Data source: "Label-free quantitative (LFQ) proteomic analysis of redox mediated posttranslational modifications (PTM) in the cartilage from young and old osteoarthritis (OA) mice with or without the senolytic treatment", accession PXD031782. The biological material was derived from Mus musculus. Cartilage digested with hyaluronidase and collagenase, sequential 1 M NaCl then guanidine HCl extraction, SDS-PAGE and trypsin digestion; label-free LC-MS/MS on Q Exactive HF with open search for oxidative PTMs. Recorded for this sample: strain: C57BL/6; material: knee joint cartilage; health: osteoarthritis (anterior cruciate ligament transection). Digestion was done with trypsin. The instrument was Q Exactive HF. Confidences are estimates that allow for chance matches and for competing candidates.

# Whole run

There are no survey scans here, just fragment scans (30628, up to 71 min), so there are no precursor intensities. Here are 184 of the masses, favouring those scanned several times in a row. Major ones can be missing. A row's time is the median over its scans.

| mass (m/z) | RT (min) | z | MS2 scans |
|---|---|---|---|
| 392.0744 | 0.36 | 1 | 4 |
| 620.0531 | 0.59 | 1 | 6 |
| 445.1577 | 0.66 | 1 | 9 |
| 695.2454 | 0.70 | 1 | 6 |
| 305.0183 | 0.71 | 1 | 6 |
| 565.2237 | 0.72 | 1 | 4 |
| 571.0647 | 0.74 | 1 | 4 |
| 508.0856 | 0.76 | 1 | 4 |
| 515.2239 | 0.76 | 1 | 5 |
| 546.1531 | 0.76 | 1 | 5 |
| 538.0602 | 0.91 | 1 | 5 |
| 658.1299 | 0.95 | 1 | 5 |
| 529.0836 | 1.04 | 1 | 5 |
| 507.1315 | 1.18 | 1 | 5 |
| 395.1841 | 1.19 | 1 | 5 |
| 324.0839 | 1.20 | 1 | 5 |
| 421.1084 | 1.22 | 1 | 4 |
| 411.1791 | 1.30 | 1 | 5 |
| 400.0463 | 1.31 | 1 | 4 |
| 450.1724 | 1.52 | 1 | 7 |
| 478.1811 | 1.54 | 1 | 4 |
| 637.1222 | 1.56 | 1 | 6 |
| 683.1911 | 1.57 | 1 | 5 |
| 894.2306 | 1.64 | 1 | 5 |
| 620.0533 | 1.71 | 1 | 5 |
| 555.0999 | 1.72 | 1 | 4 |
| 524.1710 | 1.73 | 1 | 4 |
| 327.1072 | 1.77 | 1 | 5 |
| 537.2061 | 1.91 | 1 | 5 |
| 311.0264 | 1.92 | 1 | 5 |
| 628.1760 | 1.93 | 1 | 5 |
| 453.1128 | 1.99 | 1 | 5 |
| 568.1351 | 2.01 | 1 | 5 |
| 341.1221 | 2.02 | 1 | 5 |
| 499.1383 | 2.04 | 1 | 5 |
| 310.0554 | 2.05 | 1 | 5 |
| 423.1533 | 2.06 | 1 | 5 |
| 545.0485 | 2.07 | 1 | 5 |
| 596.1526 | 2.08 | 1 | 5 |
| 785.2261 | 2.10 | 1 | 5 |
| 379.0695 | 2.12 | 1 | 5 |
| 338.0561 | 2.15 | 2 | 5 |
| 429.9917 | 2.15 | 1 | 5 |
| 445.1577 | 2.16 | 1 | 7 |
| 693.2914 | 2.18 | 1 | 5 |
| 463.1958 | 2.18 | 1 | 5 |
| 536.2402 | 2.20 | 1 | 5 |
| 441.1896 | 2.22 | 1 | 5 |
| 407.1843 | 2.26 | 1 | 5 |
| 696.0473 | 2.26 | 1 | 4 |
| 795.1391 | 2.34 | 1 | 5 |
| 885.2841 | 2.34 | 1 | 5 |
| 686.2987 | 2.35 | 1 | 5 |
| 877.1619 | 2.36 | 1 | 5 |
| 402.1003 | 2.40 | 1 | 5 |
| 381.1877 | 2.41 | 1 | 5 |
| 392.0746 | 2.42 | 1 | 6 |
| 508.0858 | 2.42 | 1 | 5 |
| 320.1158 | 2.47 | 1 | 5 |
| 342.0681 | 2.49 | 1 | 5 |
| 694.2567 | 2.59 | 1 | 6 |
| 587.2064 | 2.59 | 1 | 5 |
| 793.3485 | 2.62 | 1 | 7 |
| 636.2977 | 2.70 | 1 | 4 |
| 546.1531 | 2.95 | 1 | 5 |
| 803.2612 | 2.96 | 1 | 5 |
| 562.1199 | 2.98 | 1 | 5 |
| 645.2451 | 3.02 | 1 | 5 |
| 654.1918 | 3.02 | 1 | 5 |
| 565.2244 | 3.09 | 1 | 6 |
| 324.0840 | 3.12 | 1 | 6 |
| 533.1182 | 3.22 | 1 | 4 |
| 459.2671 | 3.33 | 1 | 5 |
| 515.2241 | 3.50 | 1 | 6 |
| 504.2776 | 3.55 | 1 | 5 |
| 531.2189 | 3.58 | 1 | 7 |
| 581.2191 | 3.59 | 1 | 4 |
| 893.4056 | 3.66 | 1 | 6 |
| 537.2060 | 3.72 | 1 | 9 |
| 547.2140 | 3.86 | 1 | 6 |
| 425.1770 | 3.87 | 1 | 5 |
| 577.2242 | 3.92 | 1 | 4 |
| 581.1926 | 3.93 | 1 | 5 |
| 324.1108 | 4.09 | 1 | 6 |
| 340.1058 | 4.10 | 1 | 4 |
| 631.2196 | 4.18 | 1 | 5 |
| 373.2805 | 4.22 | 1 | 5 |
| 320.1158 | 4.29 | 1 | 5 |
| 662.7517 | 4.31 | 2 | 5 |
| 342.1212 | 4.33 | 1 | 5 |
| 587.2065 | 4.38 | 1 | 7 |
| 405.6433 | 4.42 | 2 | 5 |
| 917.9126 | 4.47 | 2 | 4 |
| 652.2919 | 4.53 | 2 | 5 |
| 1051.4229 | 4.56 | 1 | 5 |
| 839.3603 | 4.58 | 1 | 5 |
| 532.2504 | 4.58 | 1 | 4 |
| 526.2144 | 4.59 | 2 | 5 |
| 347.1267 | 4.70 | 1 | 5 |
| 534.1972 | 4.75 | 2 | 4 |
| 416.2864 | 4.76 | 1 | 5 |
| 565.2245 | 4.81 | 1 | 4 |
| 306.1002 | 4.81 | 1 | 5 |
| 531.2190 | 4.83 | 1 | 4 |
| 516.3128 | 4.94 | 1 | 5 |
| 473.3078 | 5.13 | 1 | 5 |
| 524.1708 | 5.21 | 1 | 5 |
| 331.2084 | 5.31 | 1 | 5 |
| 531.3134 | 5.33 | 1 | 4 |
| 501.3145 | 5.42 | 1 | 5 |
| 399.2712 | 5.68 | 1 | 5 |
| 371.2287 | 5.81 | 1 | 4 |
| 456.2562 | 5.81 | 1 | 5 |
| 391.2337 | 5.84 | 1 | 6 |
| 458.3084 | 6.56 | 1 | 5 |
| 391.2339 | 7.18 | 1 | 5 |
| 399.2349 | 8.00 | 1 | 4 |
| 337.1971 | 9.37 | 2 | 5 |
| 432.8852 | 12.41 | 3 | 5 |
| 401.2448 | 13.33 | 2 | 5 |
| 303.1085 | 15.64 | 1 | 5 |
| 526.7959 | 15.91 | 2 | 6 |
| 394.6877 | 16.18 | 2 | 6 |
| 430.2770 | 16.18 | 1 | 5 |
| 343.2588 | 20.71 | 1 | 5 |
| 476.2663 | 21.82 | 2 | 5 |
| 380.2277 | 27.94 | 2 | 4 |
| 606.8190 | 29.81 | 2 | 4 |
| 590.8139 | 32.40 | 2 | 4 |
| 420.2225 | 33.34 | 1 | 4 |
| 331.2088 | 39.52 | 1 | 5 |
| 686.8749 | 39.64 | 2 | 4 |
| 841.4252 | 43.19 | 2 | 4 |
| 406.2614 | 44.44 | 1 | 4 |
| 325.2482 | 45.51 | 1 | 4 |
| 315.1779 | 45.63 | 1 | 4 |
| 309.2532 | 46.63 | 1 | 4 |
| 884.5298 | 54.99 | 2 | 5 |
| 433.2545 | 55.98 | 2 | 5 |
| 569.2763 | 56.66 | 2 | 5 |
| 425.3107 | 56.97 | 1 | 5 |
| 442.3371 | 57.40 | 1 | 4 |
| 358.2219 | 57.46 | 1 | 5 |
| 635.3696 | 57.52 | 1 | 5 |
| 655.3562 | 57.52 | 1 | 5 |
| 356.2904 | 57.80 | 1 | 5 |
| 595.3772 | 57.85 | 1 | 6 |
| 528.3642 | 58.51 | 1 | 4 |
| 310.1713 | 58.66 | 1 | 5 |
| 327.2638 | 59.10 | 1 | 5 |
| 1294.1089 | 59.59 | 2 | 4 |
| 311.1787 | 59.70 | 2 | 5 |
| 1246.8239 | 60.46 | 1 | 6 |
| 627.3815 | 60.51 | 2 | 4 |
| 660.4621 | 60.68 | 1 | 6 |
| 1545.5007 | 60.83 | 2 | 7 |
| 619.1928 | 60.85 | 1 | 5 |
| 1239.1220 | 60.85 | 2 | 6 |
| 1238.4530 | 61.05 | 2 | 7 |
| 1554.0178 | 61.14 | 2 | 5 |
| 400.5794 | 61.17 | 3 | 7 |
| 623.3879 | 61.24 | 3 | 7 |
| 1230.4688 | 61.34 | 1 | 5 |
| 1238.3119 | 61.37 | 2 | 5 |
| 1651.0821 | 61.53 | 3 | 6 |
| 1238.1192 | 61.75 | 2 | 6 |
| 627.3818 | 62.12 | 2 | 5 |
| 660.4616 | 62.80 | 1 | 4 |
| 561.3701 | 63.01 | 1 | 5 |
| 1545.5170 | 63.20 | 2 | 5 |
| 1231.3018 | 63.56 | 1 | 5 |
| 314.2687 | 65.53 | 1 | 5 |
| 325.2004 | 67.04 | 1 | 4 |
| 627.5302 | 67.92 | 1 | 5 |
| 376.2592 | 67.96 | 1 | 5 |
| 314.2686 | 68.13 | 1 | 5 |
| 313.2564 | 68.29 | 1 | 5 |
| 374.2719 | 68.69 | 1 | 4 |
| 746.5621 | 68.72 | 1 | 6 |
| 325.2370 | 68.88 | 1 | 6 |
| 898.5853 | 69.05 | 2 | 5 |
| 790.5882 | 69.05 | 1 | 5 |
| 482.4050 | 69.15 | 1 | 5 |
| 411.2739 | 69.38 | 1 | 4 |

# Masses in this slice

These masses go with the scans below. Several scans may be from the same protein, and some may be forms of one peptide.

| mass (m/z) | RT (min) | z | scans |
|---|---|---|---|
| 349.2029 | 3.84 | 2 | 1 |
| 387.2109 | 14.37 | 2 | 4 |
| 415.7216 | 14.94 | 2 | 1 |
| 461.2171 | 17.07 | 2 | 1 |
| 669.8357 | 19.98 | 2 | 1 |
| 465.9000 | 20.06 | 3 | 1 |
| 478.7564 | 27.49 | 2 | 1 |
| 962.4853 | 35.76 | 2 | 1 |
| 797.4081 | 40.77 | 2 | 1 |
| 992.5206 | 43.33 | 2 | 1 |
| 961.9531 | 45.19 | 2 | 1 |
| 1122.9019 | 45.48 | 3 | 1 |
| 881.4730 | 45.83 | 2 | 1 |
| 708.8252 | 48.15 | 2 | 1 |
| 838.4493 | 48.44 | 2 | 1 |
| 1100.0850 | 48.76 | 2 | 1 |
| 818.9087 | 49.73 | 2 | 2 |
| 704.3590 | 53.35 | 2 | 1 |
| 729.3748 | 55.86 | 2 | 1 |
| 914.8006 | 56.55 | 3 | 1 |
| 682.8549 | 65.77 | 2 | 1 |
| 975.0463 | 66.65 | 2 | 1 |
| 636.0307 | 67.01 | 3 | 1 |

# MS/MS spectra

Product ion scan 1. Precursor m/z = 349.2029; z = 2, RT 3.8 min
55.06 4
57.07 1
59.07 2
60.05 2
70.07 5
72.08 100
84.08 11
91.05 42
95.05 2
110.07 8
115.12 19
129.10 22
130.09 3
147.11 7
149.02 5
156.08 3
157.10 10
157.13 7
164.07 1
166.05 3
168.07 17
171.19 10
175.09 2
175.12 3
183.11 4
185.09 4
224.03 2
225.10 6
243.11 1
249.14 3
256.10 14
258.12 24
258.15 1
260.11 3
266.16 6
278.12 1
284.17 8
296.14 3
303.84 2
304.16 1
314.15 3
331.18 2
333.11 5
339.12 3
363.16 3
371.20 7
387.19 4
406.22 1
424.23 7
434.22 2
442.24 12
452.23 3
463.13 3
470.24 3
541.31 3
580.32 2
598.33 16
Proposed peptides:
#1 VGVASHK (confidence 0.99)
What each peak is: 60.05 -> Imm-S | 72.08 -> Imm-V | 84.08 -> Imm-K-17 | 110.07 -> Imm-H | 129.10 -> a2 | 130.09 -> y1-17 | 147.11 -> y1 | 157.10 -> b2 | 225.10 -> int(SH) | 258.15 -> int(VAS) | 266.16 -> y2-18 | 278.12 -> int(ASH-18) | 284.17 -> y2 | 296.14 -> int(ASH) | 371.20 -> y3 | 424.23 -> y4-18 | 442.24 -> y4 | 541.31 -> y5 | 580.32 -> y6-18 | 598.33 -> y6

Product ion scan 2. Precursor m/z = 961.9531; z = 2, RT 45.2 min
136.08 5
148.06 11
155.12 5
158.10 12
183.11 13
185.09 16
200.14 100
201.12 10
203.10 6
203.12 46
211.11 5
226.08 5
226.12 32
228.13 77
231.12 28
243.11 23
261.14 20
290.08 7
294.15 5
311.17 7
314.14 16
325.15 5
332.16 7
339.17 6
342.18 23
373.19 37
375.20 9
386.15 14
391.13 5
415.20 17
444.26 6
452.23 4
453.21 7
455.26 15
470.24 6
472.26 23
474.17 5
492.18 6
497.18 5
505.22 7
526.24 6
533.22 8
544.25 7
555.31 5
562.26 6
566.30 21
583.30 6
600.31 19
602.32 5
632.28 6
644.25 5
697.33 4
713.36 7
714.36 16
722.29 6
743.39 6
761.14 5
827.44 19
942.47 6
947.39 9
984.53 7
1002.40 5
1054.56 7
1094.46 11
Proposed peptides:
#1 MVTTEC(+57.02)PQFVQNINIE (confidence 0.99)
What each peak is: 148.06 -> y1 | 203.12 -> a2 | 231.12 -> b2 | 261.14 -> y2 | 332.16 -> b3 | 342.18 -> int(VQN) | 373.19 -> int(PQF) | 386.15 -> int(C(+57.02)PQ) | 415.20 -> b4-18 | 455.26 -> int(VQNI) | 470.24 -> int(QNIN) | 472.26 -> int(PQFV) | 492.18 -> int(TTEC(+57.02)) | 533.22 -> int(C(+57.02)PQF) | 544.25 -> b5-18 | 562.26 -> b5 | 600.31 -> int(PQFVQ) | 602.32 -> y5 | 713.36 -> y6-17 | 714.36 -> int(PQFVQN) | 722.29 -> b6 | 947.39 -> b8 | 1094.46 -> b9

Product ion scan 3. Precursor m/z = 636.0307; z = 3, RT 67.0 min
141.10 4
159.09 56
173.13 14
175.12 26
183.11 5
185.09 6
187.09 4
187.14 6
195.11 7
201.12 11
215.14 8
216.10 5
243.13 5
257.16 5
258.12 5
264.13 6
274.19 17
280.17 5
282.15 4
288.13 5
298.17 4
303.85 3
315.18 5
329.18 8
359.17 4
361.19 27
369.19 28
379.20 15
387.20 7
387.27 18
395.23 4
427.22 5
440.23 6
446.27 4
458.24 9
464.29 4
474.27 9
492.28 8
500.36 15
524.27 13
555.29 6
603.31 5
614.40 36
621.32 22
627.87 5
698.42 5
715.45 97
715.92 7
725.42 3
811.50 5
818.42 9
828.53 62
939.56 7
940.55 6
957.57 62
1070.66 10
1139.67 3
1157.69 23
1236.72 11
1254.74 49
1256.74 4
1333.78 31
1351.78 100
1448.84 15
Proposed peptides:
#1 VTWAPPPSIELTNLLVR (confidence 0.99)
What each peak is: 159.09 -> Imm-W | 173.13 -> a2 | 175.12 -> y1 | 183.11 -> b2-18 | 185.09 -> int(PS) | 187.14 -> int(LT-28) | 195.11 -> int(PP) | 201.12 -> b2 | 215.14 -> int(LT) | 216.10 -> int(TN) | 243.13 -> int(IE) | 257.16 -> y2-17 | 258.12 -> int(WA) | 264.13 -> int(PPS-18) | 274.19 -> y2 | 280.17 -> int(PSI-18) | 282.15 -> int(PPS) | 288.13 -> int(TW) | 298.17 -> int(PSI) | 329.18 -> int(LTN) | 359.17 -> int(TWA) | 369.19 -> b3-18 | 379.20 -> int(PPPS) | 387.20 -> b3 | 387.27 -> y3 | 395.23 -> int(PPSI) | 427.22 -> int(PSIE) | 440.23 -> b4-18 | 458.24 -> b4 | 492.28 -> int(PPPSI) | 500.36 -> y4 | 524.27 -> int(PPSIE) | 555.29 -> b5 | 614.40 -> y5 | 621.32 -> int(PPPSIE) | 627.87 -> y11^2 | 698.42 -> y6-17 | 715.45 -> y6 | 715.92 -> y13-18^2 | 811.50 -> y7-17 | 818.42 -> b8-18 | 828.53 -> y7 | 939.56 -> y8-18 | 940.55 -> y8-17 | 957.57 -> y8 | 1070.66 -> y9 | 1139.67 -> y10-18 | 1157.69 -> y10 | 1236.72 -> y11-18 | 1254.74 -> y11 | 1333.78 -> y12-18 | 1351.78 -> y12 | 1448.84 -> y13

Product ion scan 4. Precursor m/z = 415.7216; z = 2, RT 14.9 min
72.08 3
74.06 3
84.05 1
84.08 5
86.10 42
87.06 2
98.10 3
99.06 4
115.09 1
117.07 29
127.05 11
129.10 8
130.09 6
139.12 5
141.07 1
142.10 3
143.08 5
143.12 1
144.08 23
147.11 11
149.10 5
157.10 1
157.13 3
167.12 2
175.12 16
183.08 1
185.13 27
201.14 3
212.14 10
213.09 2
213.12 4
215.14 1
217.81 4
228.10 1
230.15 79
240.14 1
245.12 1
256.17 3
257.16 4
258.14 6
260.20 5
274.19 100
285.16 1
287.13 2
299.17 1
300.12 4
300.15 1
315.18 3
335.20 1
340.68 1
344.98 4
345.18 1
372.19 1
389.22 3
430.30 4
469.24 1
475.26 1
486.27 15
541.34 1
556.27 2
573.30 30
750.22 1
Proposed peptides:
#1 (+57.02)-SISPDVR (confidence 0.75)
#2 other (confidence 0.25)
What each peak is: 72.08 -> Imm-V | 86.10 -> Imm-L/I | 117.07 -> a1 | 175.12 -> y1 | 213.09 -> int(PD) | 230.15 -> a2 | 240.14 -> b2-18 | 257.16 -> y2-17 | 258.14 -> b2 | 274.19 -> y2 | 300.12 -> int(SPD) | 345.18 -> b3 | 372.19 -> y3-17 | 389.22 -> y3 | 469.24 -> y4-17 | 486.27 -> y4 | 556.27 -> y5-17 | 573.30 -> y5

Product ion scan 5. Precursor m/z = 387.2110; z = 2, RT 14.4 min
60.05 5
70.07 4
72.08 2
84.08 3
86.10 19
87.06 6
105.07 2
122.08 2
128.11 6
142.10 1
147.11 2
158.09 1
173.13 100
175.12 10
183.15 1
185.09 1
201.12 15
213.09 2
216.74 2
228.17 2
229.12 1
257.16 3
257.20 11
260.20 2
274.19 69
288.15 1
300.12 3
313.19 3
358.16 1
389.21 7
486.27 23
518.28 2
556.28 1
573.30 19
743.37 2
Proposed peptides:
#1 SISPDVR (confidence 0.98)
What each peak is: 60.05 -> a1 | 70.07 -> Imm-P | 72.08 -> Imm-V | 86.10 -> Imm-L/I | 158.09 -> y1-17 | 173.13 -> a2 | 175.12 -> y1 | 185.09 -> int(SP) | 201.12 -> b2 | 213.09 -> int(PD) | 257.16 -> y2-17 | 274.19 -> y2 | 288.15 -> b3 | 300.12 -> int(SPD) | 389.21 -> y3 | 486.27 -> y4 | 556.28 -> y5-17 | 573.30 -> y5

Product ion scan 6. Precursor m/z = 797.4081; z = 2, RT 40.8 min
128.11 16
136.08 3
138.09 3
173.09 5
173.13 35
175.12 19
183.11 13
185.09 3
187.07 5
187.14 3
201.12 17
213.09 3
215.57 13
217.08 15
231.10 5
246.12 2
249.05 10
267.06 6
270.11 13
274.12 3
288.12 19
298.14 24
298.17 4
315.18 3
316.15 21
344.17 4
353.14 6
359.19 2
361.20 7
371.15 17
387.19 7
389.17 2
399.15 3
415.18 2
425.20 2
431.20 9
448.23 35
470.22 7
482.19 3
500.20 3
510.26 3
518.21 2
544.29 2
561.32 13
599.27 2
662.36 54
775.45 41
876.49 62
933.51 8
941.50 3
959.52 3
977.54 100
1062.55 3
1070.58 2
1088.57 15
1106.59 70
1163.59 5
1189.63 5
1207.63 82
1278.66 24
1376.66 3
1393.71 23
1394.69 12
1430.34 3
Proposed peptides:
#1 VTDATETTITISWR (confidence 0.99)
What each peak is: 173.09 -> int(AT) | 173.13 -> a2 | 175.12 -> y1 | 183.11 -> b2-18 | 187.07 -> int(DA) | 201.12 -> b2 | 213.09 -> int(TE-18) | 217.08 -> int(TD) | 231.10 -> int(TE) | 246.12 -> int(SW-28) | 270.11 -> int(TDA-18) | 274.12 -> int(SW) | 288.12 -> int(TDA) | 298.14 -> b3-18 | 316.15 -> b3 | 344.17 -> y2-17 | 359.19 -> a4 | 361.20 -> y2 | 387.19 -> b4 | 389.17 -> int(TDAT) | 431.20 -> y3-17 | 448.23 -> y3 | 470.22 -> b5-18 | 544.29 -> y4-17 | 561.32 -> y4 | 599.27 -> b6-18 | 662.36 -> y5 | 775.45 -> y6 | 876.49 -> y7 | 959.52 -> y8-18 | 977.54 -> y8 | 1088.57 -> y9-18 | 1106.59 -> y9 | 1207.63 -> y10 | 1278.66 -> y11 | 1376.66 -> y12-17 | 1393.71 -> y12

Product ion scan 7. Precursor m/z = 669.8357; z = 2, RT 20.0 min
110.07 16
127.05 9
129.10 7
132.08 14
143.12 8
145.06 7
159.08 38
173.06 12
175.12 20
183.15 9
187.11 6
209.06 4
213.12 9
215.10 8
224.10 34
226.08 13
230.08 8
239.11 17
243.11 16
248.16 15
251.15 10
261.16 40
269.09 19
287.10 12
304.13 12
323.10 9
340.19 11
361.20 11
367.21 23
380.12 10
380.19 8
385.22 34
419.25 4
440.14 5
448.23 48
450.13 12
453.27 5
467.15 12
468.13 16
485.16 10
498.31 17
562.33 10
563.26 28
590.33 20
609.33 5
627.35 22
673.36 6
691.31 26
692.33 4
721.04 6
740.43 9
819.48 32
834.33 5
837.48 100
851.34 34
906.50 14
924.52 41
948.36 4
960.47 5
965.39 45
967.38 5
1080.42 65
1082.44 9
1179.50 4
Proposed peptides:
#1 GDNQSPIELHTK (confidence 0.99)
What each peak is: 110.07 -> Imm-H | 129.10 -> y1-18 | 145.06 -> a2 | 173.06 -> b2 | 248.16 -> y2 | 269.09 -> b3-18 | 287.10 -> b3 | 340.19 -> int(PIE) | 367.21 -> y3-18 | 380.19 -> int(ELH) | 385.22 -> y3 | 419.25 -> y7^2 | 453.27 -> int(PIEL) | 485.16 -> b5-17 | 498.31 -> y4 | 590.33 -> int(PIELH) | 609.33 -> y5-18 | 627.35 -> y5 | 740.43 -> y6 | 819.48 -> y7-18 | 837.48 -> y7 | 906.50 -> y8-18 | 924.52 -> y8

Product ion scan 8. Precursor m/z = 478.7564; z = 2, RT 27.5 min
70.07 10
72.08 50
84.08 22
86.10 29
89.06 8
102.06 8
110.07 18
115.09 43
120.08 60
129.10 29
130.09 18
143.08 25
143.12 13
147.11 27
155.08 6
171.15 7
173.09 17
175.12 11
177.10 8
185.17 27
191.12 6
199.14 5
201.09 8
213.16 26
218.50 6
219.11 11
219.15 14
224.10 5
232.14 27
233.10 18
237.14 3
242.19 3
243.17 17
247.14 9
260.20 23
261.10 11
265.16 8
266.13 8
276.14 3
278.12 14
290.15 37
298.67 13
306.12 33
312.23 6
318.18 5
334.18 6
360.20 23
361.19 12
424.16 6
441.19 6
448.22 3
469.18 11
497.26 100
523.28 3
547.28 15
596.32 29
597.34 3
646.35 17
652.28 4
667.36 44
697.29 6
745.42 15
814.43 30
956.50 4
Proposed peptides:
#1 (+43.01)-VFAVHQGR (confidence 0.85)
#2 other (confidence 0.15)
What each peak is: 72.08 -> Imm-V | 110.07 -> Imm-H | 115.09 -> a1 | 120.08 -> Imm-F | 143.08 -> b1 | 175.12 -> y1 | 191.12 -> int(FA-28) | 219.11 -> int(FA) | 232.14 -> y2 | 237.14 -> int(VH) | 266.13 -> int(HQ) | 290.15 -> b2 | 298.67 -> y5^2 | 318.18 -> int(FAV) | 334.18 -> y6^2 | 360.20 -> y3 | 361.19 -> b3 | 497.26 -> y4 | 596.32 -> y5 | 667.36 -> y6 | 814.43 -> y7 | 956.50 -> prec

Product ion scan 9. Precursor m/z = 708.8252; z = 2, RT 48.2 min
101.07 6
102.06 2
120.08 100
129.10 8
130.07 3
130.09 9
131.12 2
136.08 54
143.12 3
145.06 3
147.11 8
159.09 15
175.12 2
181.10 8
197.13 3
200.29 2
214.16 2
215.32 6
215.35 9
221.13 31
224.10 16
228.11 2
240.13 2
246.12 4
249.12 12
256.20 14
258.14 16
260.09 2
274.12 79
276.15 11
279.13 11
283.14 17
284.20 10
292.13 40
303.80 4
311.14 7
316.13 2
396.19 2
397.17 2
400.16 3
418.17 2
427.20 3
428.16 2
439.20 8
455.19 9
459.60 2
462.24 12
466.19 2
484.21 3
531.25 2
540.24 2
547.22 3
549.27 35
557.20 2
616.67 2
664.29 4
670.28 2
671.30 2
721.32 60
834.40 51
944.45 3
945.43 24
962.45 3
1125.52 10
Proposed peptides:
#1 (+43.01)-TFYQIGDSWEK (confidence 0.90)
What each peak is: 101.07 -> Imm-Q | 102.06 -> Imm-E | 120.08 -> Imm-F | 129.10 -> y1-18 | 130.09 -> y1-17 | 136.08 -> Imm-Y | 145.06 -> b1 | 147.11 -> y1 | 159.09 -> Imm-W | 258.14 -> y2-18 | 260.09 -> int(GDS) | 274.12 -> b2-18 | 276.15 -> y2 | 283.14 -> int(FY-28) | 292.13 -> b2 | 311.14 -> int(FY) | 316.13 -> int(WE) | 427.20 -> a3 | 439.20 -> int(FYQ) | 455.19 -> b3 | 462.24 -> y3 | 531.25 -> y4-18 | 549.27 -> y4 | 664.29 -> y5 | 721.32 -> y6 | 834.40 -> y7 | 944.45 -> y8-18 | 945.43 -> y8-17 | 962.45 -> y8 | 1125.52 -> y9

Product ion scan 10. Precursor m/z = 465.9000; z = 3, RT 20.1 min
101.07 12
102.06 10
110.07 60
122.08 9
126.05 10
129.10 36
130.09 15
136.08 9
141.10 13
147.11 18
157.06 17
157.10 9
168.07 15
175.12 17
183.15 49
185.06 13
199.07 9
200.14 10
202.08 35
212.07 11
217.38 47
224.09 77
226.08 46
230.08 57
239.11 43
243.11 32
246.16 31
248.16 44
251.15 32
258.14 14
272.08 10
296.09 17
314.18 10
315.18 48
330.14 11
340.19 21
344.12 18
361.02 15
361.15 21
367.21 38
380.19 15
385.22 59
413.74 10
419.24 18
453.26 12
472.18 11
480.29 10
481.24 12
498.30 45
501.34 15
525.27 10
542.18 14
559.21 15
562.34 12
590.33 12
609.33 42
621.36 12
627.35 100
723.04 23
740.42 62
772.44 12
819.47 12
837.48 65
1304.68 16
Compared with scan 7, this peptide measures about 57.02 Da heavier. Recurring here: scan 7's y2, y3, y4, y5, y6, y7 and y7^2. Moved by the same mass: that scan's b2 to 230.08, b3 to 344.12.
Proposed peptides:
#1 (+57.02)-GDNQSPIELHTK (confidence 0.70)
#2 other (confidence 0.30)
What each peak is: 101.07 -> Imm-Q | 102.06 -> Imm-E | 110.07 -> Imm-H | 129.10 -> y1-18 | 130.09 -> y1-17 | 147.11 -> y1 | 202.08 -> a2 | 212.07 -> b2-18 | 230.08 -> b2 | 239.11 -> int(HT) | 243.11 -> int(NQ) | 248.16 -> y2 | 251.15 -> int(LH) | 314.18 -> y5^2 | 330.14 -> int(NQS) | 340.19 -> int(PIE) | 344.12 -> b3 | 367.21 -> y3-18 | 380.19 -> int(ELH) | 385.22 -> y3 | 419.24 -> y7^2 | 472.18 -> b4 | 480.29 -> y4-18 | 481.24 -> int(ELHT) | 498.30 -> y4 | 542.18 -> b5-17 | 559.21 -> b5 | 590.33 -> int(PIELH) | 609.33 -> y5-18 | 627.35 -> y5 | 740.42 -> y6 | 819.47 -> y7-18 | 837.48 -> y7

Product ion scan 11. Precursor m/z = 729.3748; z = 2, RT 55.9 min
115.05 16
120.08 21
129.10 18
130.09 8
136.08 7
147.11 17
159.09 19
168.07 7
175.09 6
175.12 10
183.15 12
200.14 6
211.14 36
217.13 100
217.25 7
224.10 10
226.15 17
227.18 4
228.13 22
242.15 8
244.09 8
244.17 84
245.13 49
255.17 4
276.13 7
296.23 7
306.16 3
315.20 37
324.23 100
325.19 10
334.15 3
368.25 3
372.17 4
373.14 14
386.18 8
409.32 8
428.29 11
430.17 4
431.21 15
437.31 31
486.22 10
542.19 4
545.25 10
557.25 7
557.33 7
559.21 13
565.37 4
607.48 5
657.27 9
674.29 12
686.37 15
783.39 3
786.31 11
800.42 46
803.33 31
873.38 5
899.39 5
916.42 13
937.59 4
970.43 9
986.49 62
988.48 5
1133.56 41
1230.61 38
Proposed peptides:
#1 (+43.01)-ALPFWNEEIAPK (confidence 0.90)
What each peak is: 115.05 -> b1 | 120.08 -> Imm-F | 129.10 -> y1-18 | 130.09 -> y1-17 | 147.11 -> y1 | 159.09 -> Imm-W | 183.15 -> int(LP-28) | 200.14 -> a2 | 211.14 -> int(LP) | 217.13 -> int(PF-28) | 226.15 -> y2-18 | 228.13 -> b2 | 244.09 -> int(NE) | 244.17 -> y2 | 245.13 -> int(PF) | 306.16 -> int(FW-28) | 315.20 -> y3 | 325.19 -> b3 | 334.15 -> int(FW) | 372.17 -> int(EEI) | 373.14 -> int(NEE) | 428.29 -> y4 | 430.17 -> int(WNE) | 431.21 -> int(PFW) | 486.22 -> int(NEEI) | 545.25 -> int(PFWN) | 557.33 -> y5 | 559.21 -> int(WNEE) | 674.29 -> int(PFWNE) | 686.37 -> y6 | 783.39 -> y7-17 | 800.42 -> y7 | 803.33 -> int(PFWNEE) | 986.49 -> y8 | 1133.56 -> y9 | 1230.61 -> y10

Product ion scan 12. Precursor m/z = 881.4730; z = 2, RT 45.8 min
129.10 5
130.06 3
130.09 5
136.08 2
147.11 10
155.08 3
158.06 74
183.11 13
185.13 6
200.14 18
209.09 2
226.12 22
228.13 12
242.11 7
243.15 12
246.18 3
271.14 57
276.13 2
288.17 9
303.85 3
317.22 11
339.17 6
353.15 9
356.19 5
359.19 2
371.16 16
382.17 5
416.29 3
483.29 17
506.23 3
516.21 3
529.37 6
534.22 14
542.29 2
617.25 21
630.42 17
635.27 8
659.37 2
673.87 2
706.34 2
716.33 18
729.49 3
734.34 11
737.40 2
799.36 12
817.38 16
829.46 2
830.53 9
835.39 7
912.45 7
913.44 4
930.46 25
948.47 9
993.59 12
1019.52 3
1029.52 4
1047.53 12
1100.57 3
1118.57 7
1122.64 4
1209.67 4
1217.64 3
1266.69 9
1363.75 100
Proposed peptides:
#1 (+43.01)-NLQPGSEYTVTLVAVK (confidence 0.90)
What each peak is: 129.10 -> y1-18 | 130.06 -> a1 | 130.09 -> y1-17 | 136.08 -> Imm-Y | 147.11 -> y1 | 155.08 -> int(PG) | 158.06 -> b1 | 226.12 -> int(QP) | 242.11 -> int(PGS) | 243.15 -> a2 | 246.18 -> y2 | 271.14 -> b2 | 317.22 -> y3 | 371.16 -> int(PGSE) | 382.17 -> b3-17 | 416.29 -> y4 | 529.37 -> y5 | 534.22 -> int(PGSEY) | 630.42 -> y6 | 635.27 -> int(PGSEYT) | 729.49 -> y7 | 737.40 -> y14-18^2 | 830.53 -> y8 | 993.59 -> y9 | 1122.64 -> y10 | 1209.67 -> y11 | 1266.69 -> y12 | 1363.75 -> y13

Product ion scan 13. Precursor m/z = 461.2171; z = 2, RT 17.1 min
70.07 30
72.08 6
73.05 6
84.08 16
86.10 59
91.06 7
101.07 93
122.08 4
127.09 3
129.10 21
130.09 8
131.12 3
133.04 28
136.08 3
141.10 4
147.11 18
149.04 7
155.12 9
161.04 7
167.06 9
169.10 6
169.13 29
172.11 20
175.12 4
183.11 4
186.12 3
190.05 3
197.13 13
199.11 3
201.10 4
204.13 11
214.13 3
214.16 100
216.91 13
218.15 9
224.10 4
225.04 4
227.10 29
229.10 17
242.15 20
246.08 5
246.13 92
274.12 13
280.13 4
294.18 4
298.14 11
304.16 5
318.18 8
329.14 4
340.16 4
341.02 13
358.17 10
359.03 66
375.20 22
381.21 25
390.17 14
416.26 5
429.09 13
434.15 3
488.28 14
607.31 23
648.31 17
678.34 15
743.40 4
Proposed peptides:
#1 C(+57.02)LC(+57.02)LGNGK (confidence 0.95)
What each peak is: 84.08 -> Imm-K-17 | 86.10 -> Imm-L/I | 129.10 -> y1-18 | 130.09 -> y1-17 | 133.04 -> a1 | 147.11 -> y1 | 186.12 -> y2-18 | 204.13 -> y2 | 246.13 -> a2 | 274.12 -> b2 | 318.18 -> y3 | 358.17 -> y4-17 | 375.20 -> y4 | 434.15 -> b3 | 488.28 -> y5 | 648.31 -> y6

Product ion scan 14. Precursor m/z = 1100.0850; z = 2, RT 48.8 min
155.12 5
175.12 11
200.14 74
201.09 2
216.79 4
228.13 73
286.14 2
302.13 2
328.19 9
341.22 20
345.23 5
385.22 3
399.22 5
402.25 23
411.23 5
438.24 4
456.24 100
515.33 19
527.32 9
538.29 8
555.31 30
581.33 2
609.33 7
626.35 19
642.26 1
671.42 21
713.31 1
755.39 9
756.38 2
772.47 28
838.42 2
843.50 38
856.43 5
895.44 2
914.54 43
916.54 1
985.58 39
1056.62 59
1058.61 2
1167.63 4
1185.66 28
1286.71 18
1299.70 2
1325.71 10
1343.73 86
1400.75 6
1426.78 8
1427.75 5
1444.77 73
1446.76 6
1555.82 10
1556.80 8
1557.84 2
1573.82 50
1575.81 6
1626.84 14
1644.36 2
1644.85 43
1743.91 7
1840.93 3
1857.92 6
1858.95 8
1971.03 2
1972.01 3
Proposed peptides:
#1 (+57.02)-AVLDVAETGTEAAAATGVIGGIR (confidence 0.45)
#2 other (confidence 0.55)
What each peak is: 175.12 -> y1 | 200.14 -> a2 | 201.09 -> int(AE) | 228.13 -> b2 | 286.14 -> int(DVA) | 302.13 -> int(AET) | 328.19 -> int(VLD) | 341.22 -> b3 | 345.23 -> y3 | 385.22 -> y4-17 | 399.22 -> int(LDVA) | 402.25 -> y4 | 438.24 -> b4-18 | 456.24 -> b4 | 515.33 -> y5 | 527.32 -> a5 | 555.31 -> b5 | 626.35 -> b6 | 671.42 -> y7 | 755.39 -> b7 | 772.47 -> y8 | 843.50 -> y9 | 914.54 -> y10 | 985.58 -> y11 | 1056.62 -> y12 | 1185.66 -> y13 | 1286.71 -> y14 | 1325.71 -> y15-18 | 1343.73 -> y15 | 1426.78 -> y16-18 | 1427.75 -> y16-17 | 1444.77 -> y16 | 1556.80 -> y17-17 | 1573.82 -> y17 | 1626.84 -> y18-18 | 1644.85 -> y18 | 1743.91 -> y19 | 1840.93 -> y20-18 | 1858.95 -> y20

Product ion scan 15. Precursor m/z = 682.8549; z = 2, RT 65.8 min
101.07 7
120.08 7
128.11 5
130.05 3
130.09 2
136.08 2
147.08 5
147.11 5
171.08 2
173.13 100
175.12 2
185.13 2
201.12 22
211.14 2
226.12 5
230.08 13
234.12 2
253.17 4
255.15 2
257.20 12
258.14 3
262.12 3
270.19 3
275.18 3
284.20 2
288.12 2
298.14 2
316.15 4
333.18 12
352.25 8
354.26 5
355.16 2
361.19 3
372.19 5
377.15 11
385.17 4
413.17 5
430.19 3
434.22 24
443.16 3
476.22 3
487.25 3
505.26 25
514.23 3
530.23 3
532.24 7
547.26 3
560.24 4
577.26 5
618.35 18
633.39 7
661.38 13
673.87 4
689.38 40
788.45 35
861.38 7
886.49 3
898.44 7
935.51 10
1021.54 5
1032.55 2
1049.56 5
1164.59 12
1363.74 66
Proposed peptides:
#1 TVDNFVALATGEK (confidence 0.99)
What each peak is: 120.08 -> Imm-F | 130.09 -> y1-17 | 147.11 -> y1 | 173.13 -> a2 | 185.13 -> int(AL) | 201.12 -> b2 | 230.08 -> int(DN) | 234.12 -> int(NF-28) | 258.14 -> y2-18 | 262.12 -> int(NF) | 284.20 -> int(VAL) | 288.12 -> int(TGE) | 298.14 -> b3-18 | 316.15 -> b3 | 333.18 -> y3 | 361.19 -> int(NFV) | 377.15 -> int(DNF) | 413.17 -> b4-17 | 430.19 -> b4 | 434.22 -> y4 | 487.25 -> y5-18 | 505.26 -> y5 | 560.24 -> b5-17 | 577.26 -> b5 | 618.35 -> y6 | 689.38 -> y7 | 788.45 -> y8 | 935.51 -> y9 | 1049.56 -> y10 | 1164.59 -> y11

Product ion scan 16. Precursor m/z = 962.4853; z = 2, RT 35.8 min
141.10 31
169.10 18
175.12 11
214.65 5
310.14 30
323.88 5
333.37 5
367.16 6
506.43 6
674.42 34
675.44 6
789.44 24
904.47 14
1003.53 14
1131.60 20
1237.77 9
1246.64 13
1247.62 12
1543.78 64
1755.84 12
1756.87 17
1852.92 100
Proposed peptides:
#1 APPDPTVDQVDDTSIVVR (confidence 0.99)
What each peak is: 141.10 -> a2 | 169.10 -> b2 | 175.12 -> y1 | 310.14 -> int(PPD) | 674.42 -> y6 | 789.44 -> y7 | 904.47 -> y8 | 1003.53 -> y9 | 1131.60 -> y10 | 1246.64 -> y11 | 1543.78 -> y14 | 1852.92 -> y17

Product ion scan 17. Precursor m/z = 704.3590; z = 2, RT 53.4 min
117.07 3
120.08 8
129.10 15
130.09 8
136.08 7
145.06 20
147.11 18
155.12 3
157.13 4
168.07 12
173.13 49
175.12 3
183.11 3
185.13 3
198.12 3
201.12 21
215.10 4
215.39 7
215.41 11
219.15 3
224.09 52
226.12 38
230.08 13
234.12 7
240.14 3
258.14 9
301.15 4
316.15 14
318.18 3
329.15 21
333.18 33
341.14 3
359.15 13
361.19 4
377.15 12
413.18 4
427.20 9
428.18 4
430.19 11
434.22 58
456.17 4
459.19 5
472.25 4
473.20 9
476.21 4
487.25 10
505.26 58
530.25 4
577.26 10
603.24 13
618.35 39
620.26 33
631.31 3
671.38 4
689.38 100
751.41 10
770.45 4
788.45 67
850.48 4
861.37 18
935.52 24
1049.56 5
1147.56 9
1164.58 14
Compared with scan 15, this peptide measures about 43.01 Da heavier. The peaks in common include that scan's y4, y5, y6, y7, y8, y9, y10 and y11. Moved by the same mass: scan 15's b3 to 359.15, b4 to 473.20, b5 to 620.26.
Proposed peptides:
#1 (+43.01)-TVDNFVALATGEK (confidence 0.90)
What each peak is: 117.07 -> a1 | 120.08 -> Imm-F | 129.10 -> y1-18 | 130.09 -> y1-17 | 145.06 -> b1 | 147.11 -> y1 | 157.13 -> int(AL-28) | 185.13 -> int(AL) | 215.10 -> int(VD) | 226.12 -> b2-18 | 230.08 -> int(DN) | 258.14 -> y2-18 | 316.15 -> y3-17 | 318.18 -> int(FVA) | 329.15 -> int(VDN) | 333.18 -> y3 | 341.14 -> b3-18 | 359.15 -> b3 | 361.19 -> int(NFV) | 377.15 -> int(DNF) | 434.22 -> y4 | 456.17 -> b4-17 | 473.20 -> b4 | 476.21 -> int(VDNF) | 487.25 -> y5-18 | 505.26 -> y5 | 603.24 -> b5-17 | 618.35 -> y6 | 620.26 -> b5 | 671.38 -> y7-18 | 689.38 -> y7 | 788.45 -> y8 | 935.52 -> y9 | 1049.56 -> y10 | 1147.56 -> y11-17 | 1164.58 -> y11

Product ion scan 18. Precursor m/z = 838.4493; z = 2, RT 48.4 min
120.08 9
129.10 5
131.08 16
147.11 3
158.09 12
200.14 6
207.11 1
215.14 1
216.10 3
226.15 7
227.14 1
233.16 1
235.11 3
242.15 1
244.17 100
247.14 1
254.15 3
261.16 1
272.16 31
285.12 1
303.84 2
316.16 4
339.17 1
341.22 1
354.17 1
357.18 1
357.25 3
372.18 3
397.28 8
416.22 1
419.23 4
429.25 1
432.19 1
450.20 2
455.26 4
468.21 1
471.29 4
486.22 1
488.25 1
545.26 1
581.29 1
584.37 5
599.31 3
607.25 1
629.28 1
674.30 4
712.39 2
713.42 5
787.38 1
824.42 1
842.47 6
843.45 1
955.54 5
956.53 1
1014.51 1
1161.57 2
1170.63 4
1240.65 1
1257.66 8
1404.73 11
Proposed peptides:
#1 (+57.02)-TLFSSQIEELNLPK (confidence 0.65)
#2 other (confidence 0.35)
What each peak is: 120.08 -> Imm-F | 129.10 -> y1-18 | 131.08 -> a1 | 147.11 -> y1 | 207.11 -> int(FS-28) | 216.10 -> int(SQ) | 226.15 -> y2-18 | 227.14 -> y2-17 | 233.16 -> int(LF-28) | 235.11 -> int(FS) | 242.15 -> int(QI) | 244.17 -> y2 | 254.15 -> b2-18 | 261.16 -> int(LF) | 272.16 -> b2 | 339.17 -> int(ELN-18) | 341.22 -> int(LNL) | 357.18 -> int(ELN) | 357.25 -> y3 | 419.23 -> b3 | 450.20 -> int(FSSQ) | 471.29 -> y4 | 486.22 -> int(EELN) | 488.25 -> b4-18 | 584.37 -> y5 | 713.42 -> y6 | 842.47 -> y7 | 955.54 -> y8 | 1170.63 -> y10 | 1240.65 -> y11-17 | 1257.66 -> y11 | 1404.73 -> y12

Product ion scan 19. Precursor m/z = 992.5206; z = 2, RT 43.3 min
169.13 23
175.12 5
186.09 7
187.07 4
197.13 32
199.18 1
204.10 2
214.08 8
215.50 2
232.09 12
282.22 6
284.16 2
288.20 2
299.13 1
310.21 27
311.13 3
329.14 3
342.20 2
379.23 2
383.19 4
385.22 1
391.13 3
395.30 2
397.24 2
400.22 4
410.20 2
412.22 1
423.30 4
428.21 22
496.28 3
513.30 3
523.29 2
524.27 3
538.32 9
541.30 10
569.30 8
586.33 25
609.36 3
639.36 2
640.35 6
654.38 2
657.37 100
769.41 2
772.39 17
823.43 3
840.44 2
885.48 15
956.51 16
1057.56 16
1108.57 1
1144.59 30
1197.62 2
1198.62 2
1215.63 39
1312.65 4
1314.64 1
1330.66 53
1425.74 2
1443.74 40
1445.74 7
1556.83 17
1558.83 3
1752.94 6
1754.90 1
Proposed peptides:
#1 (+57.02)-SSPVIIDASTAIDAPSNLR (confidence 0.55)
#2 other (confidence 0.45)
What each peak is: 169.13 -> int(PV-28) | 175.12 -> y1 | 187.07 -> int(DA) | 197.13 -> int(PV) | 204.10 -> a2 | 214.08 -> b2-18 | 232.09 -> b2 | 284.16 -> int(SPV) | 288.20 -> y2 | 299.13 -> int(PSN) | 310.21 -> int(PVI) | 311.13 -> b3-18 | 329.14 -> b3 | 342.20 -> int(IID) | 385.22 -> y3-17 | 397.24 -> int(SPVI) | 400.22 -> a4 | 410.20 -> b4-18 | 412.22 -> int(PSNL) | 423.30 -> int(PVII) | 428.21 -> b4 | 513.30 -> a5 | 523.29 -> b5-18 | 538.32 -> int(PVIID) | 541.30 -> b5 | 569.30 -> y5-17 | 586.33 -> y5 | 609.36 -> int(PVIIDA) | 639.36 -> y6-18 | 640.35 -> y6-17 | 654.38 -> b6 | 657.37 -> y6 | 769.41 -> b7 | 772.39 -> y7 | 840.44 -> b8 | 885.48 -> y8 | 956.51 -> y9 | 1057.56 -> y10 | 1144.59 -> y11 | 1197.62 -> y12-18 | 1198.62 -> y12-18 isotope | 1215.63 -> y12 | 1312.65 -> y13-18 | 1330.66 -> y13 | 1425.74 -> y14-18 | 1443.74 -> y14 | 1556.83 -> y15 | 1752.94 -> y17

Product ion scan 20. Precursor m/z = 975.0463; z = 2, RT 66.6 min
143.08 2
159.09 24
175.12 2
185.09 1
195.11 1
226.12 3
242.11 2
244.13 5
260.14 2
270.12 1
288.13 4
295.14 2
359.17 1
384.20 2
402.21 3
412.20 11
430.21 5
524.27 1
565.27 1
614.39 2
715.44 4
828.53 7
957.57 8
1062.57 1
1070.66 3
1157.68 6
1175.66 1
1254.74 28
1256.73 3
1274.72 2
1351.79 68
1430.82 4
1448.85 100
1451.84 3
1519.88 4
Relative to scan 3, this peptide measures about 43.01 Da heavier. The peaks in common include scan 3's y6, y7, y8, y9, y10, y11, y12 and y13. Moved by the same mass: scan 3's b2 to 244.13, b3 to 430.21.
Proposed peptides:
#1 (+43.01)-VTWAPPPSIELTNLLVR (confidence 0.85)
#2 other (confidence 0.15)
What each peak is: 143.08 -> b1 | 159.09 -> Imm-W | 175.12 -> y1 | 185.09 -> int(PS) | 195.11 -> int(PP) | 226.12 -> b2-18 | 244.13 -> b2 | 260.14 -> int(TW-28) | 270.12 -> int(TW-18) | 288.13 -> int(TW) | 359.17 -> int(TWA) | 402.21 -> a3 | 412.20 -> b3-18 | 430.21 -> b3 | 524.27 -> int(PPSIE) | 614.39 -> y5 | 715.44 -> y6 | 828.53 -> y7 | 957.57 -> y8 | 1070.66 -> y9 | 1157.68 -> y10 | 1254.74 -> y11 | 1351.79 -> y12 | 1448.85 -> y13 | 1519.88 -> y14

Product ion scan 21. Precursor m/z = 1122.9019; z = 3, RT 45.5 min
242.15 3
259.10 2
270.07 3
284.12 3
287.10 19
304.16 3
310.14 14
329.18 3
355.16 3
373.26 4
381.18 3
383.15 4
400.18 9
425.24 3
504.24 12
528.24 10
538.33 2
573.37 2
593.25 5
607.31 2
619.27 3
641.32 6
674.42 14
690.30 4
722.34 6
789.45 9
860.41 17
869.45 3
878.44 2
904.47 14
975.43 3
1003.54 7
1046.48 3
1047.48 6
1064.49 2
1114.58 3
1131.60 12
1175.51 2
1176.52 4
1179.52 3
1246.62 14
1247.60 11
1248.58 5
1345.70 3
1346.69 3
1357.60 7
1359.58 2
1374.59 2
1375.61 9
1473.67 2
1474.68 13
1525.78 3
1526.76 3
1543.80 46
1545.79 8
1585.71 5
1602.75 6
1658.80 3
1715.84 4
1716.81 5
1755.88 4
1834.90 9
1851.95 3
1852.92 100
Relative to scan 16, the neutral mass is about 1442.73 Da heavier. Recurring here: that scan's y6, y7, y8, y9, y10, y11, y14 and y17.
Proposed peptides:
#1 QSLILSTSQTTAPDAPPDPTVDQVDDTSIVVR (confidence 0.90)
What each peak is: 284.12 -> int(APD) | 310.14 -> int(PPD) | 329.18 -> b3 | 355.16 -> int(APDA) | 373.26 -> y3 | 381.18 -> int(PDAP) | 425.24 -> b4-17 | 538.33 -> b5-17 | 573.37 -> y5 | 593.25 -> int(PDAPPD) | 607.31 -> int(PPDPTV) | 674.42 -> y6 | 789.45 -> y7 | 869.45 -> y16-18^2 | 878.44 -> y16^2 | 904.47 -> y8 | 1003.54 -> y9 | 1114.58 -> y10-17 | 1131.60 -> y10 | 1246.62 -> y11 | 1345.70 -> y12 | 1525.78 -> y14-18 | 1526.76 -> y14-17 | 1543.80 -> y14 | 1658.80 -> y15 | 1755.88 -> y16 | 1834.90 -> y17-18 | 1852.92 -> y17

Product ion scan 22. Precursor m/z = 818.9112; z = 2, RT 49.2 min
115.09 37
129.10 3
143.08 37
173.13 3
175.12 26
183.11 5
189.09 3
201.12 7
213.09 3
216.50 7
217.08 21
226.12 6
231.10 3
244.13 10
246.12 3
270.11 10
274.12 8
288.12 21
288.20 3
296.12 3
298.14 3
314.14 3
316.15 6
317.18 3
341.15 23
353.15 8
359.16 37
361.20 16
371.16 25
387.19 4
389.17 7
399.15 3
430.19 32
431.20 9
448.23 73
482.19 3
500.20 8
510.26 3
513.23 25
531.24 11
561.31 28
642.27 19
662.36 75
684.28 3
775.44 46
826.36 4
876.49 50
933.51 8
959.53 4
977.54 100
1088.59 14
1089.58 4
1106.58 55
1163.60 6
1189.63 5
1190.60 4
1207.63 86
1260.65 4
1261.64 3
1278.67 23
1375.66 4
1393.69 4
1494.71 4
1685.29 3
Relative to scan 6, this peptide measures about 43.01 Da heavier. The peaks in common include scan 6's y5, y6, y7, y8, y9, y10, y11 and y12. Moved by the same mass: scan 6's b2 to 244.13, b3 to 359.16, b4 to 430.19.
Proposed peptides:
#1 (+43.01)-VTDATETTITISWR (confidence 0.90)
What each peak is: 115.09 -> a1 | 143.08 -> b1 | 173.13 -> int(IS-28) | 175.12 -> y1 | 183.11 -> int(IS-18) | 189.09 -> int(TD-28) | 201.12 -> int(IS) | 213.09 -> int(TE-18) | 217.08 -> int(TD) | 226.12 -> b2-18 | 231.10 -> int(TE) | 244.13 -> b2 | 246.12 -> int(SW-28) | 270.11 -> int(TDA-18) | 274.12 -> int(SW) | 288.12 -> int(TDA) | 341.15 -> b3-18 | 359.16 -> b3 | 361.20 -> y2 | 389.17 -> int(TDAT) | 430.19 -> b4 | 431.20 -> y3-17 | 448.23 -> y3 | 513.23 -> b5-18 | 531.24 -> b5 | 561.31 -> y4 | 642.27 -> b6-18 | 662.36 -> y5 | 775.44 -> y6 | 876.49 -> y7 | 959.53 -> y8-18 | 977.54 -> y8 | 1106.58 -> y9 | 1189.63 -> y10-18 | 1190.60 -> y10-17 | 1207.63 -> y10 | 1260.65 -> y11-18 | 1261.64 -> y11-17 | 1278.67 -> y11 | 1393.69 -> y12

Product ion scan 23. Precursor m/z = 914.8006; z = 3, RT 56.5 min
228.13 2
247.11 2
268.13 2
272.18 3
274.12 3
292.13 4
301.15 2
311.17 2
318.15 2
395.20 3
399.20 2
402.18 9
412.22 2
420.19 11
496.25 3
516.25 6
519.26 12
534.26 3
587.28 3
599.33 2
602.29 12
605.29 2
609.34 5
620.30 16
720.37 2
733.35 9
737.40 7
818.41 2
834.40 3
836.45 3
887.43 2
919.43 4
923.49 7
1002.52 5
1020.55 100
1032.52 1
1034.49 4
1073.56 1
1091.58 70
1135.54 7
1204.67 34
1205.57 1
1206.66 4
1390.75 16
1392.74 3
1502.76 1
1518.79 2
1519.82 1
Proposed peptides:
#1 (+57.02)-FSQVTPTSFTAQWIAPSVQLTGYR (confidence 0.75)
#2 other (confidence 0.25)
What each peak is: 228.13 -> int(QV) | 274.12 -> b2-18 | 292.13 -> b2 | 301.15 -> int(TAQ) | 395.20 -> y3 | 402.18 -> b3-18 | 412.22 -> int(PSVQ) | 420.19 -> b3 | 496.25 -> y4 | 519.26 -> b4 | 534.26 -> int(PTSFT) | 602.29 -> b5-18 | 605.29 -> int(PTSFTA) | 609.34 -> y5 | 620.30 -> b5 | 720.37 -> y6-17 | 737.40 -> y6 | 818.41 -> b7 | 836.45 -> y7 | 887.43 -> b8-18 | 923.49 -> y8 | 1020.55 -> y9 | 1034.49 -> b9-18 | 1073.56 -> y10-18 | 1091.58 -> y10 | 1135.54 -> b10-18 | 1204.67 -> y11 | 1390.75 -> y12 | 1518.79 -> y13

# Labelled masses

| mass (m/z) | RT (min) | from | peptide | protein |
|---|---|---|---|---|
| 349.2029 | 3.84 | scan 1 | VGVASHK | S100a8 |
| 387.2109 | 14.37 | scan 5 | SISPDVR | Fn1 |
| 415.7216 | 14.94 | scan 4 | (+57.02)-SISPDVR (uncertain) | Fn1, if the peptide is right |
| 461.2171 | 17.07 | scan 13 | C(+57.02)LC(+57.02)LGNGK | Fn1 |
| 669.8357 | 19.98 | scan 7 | GDNQSPIELHTK | Ca3 |
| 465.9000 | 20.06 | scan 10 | (+57.02)-GDNQSPIELHTK (uncertain) | Ca3, if the peptide is right |
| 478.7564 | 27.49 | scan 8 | (+43.01)-VFAVHQGR | Fn1 |
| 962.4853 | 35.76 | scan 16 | APPDPTVDQVDDTSIVVR | Fn1 |
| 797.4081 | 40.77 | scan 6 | VTDATETTITISWR | Fn1 |
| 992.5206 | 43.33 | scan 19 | (+57.02)-SSPVIIDASTAIDAPSNLR (uncertain) | Fn1, if the peptide is right |
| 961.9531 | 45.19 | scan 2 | MVTTEC(+57.02)PQFVQNINIE | S100a8 |
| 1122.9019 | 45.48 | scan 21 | QSLILSTSQTTAPDAPPDPTVDQVDDTSIVVR | Fn1 |
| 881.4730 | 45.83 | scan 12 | (+43.01)-NLQPGSEYTVTLVAVK | Fn1 |
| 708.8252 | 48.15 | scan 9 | (+43.01)-TFYQIGDSWEK | Fn1 |
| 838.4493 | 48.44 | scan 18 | (+57.02)-TLFSSQIEELNLPK (uncertain) | Serpina3k, if the peptide is right |
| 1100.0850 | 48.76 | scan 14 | (+57.02)-AVLDVAETGTEAAAATGVIGGIR (only a guess) | Serpina3k, if the peptide is right |
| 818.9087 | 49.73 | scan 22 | (+43.01)-VTDATETTITISWR | Fn1 |
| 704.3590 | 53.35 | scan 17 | (+43.01)-TVDNFVALATGEK | Ppib |
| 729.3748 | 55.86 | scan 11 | (+43.01)-ALPFWNEEIAPK | Pgam2 |
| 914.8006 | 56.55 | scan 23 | (+57.02)-FSQVTPTSFTAQWIAPSVQLTGYR (uncertain) | Fn1, if the peptide is right |
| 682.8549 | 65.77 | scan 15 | TVDNFVALATGEK | Ppib |
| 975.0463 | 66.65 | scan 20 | (+43.01)-VTWAPPPSIELTNLLVR | Fn1 |
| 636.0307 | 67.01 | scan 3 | VTWAPPPSIELTNLLVR | Fn1 |

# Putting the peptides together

- Scans 1 and 2: 2 peptides of Protein S100-A8 (S100a8, P27005). These scans cover residues 37-52 and 78-84 of its 89 residues.
- Scans 3, 5, 6, 8, 9, 12, 13, 16, 20, 21 and 22: 9 peptides of Fibronectin (Fn1, P11276). These scans cover residues 168-175, 568-578, 798-829, 976-983, 1054-1069, 1375-1391, 1912-1925 and 1950-1956 of its 2477 residues. Scans 4, 19 and 23 may belong here too.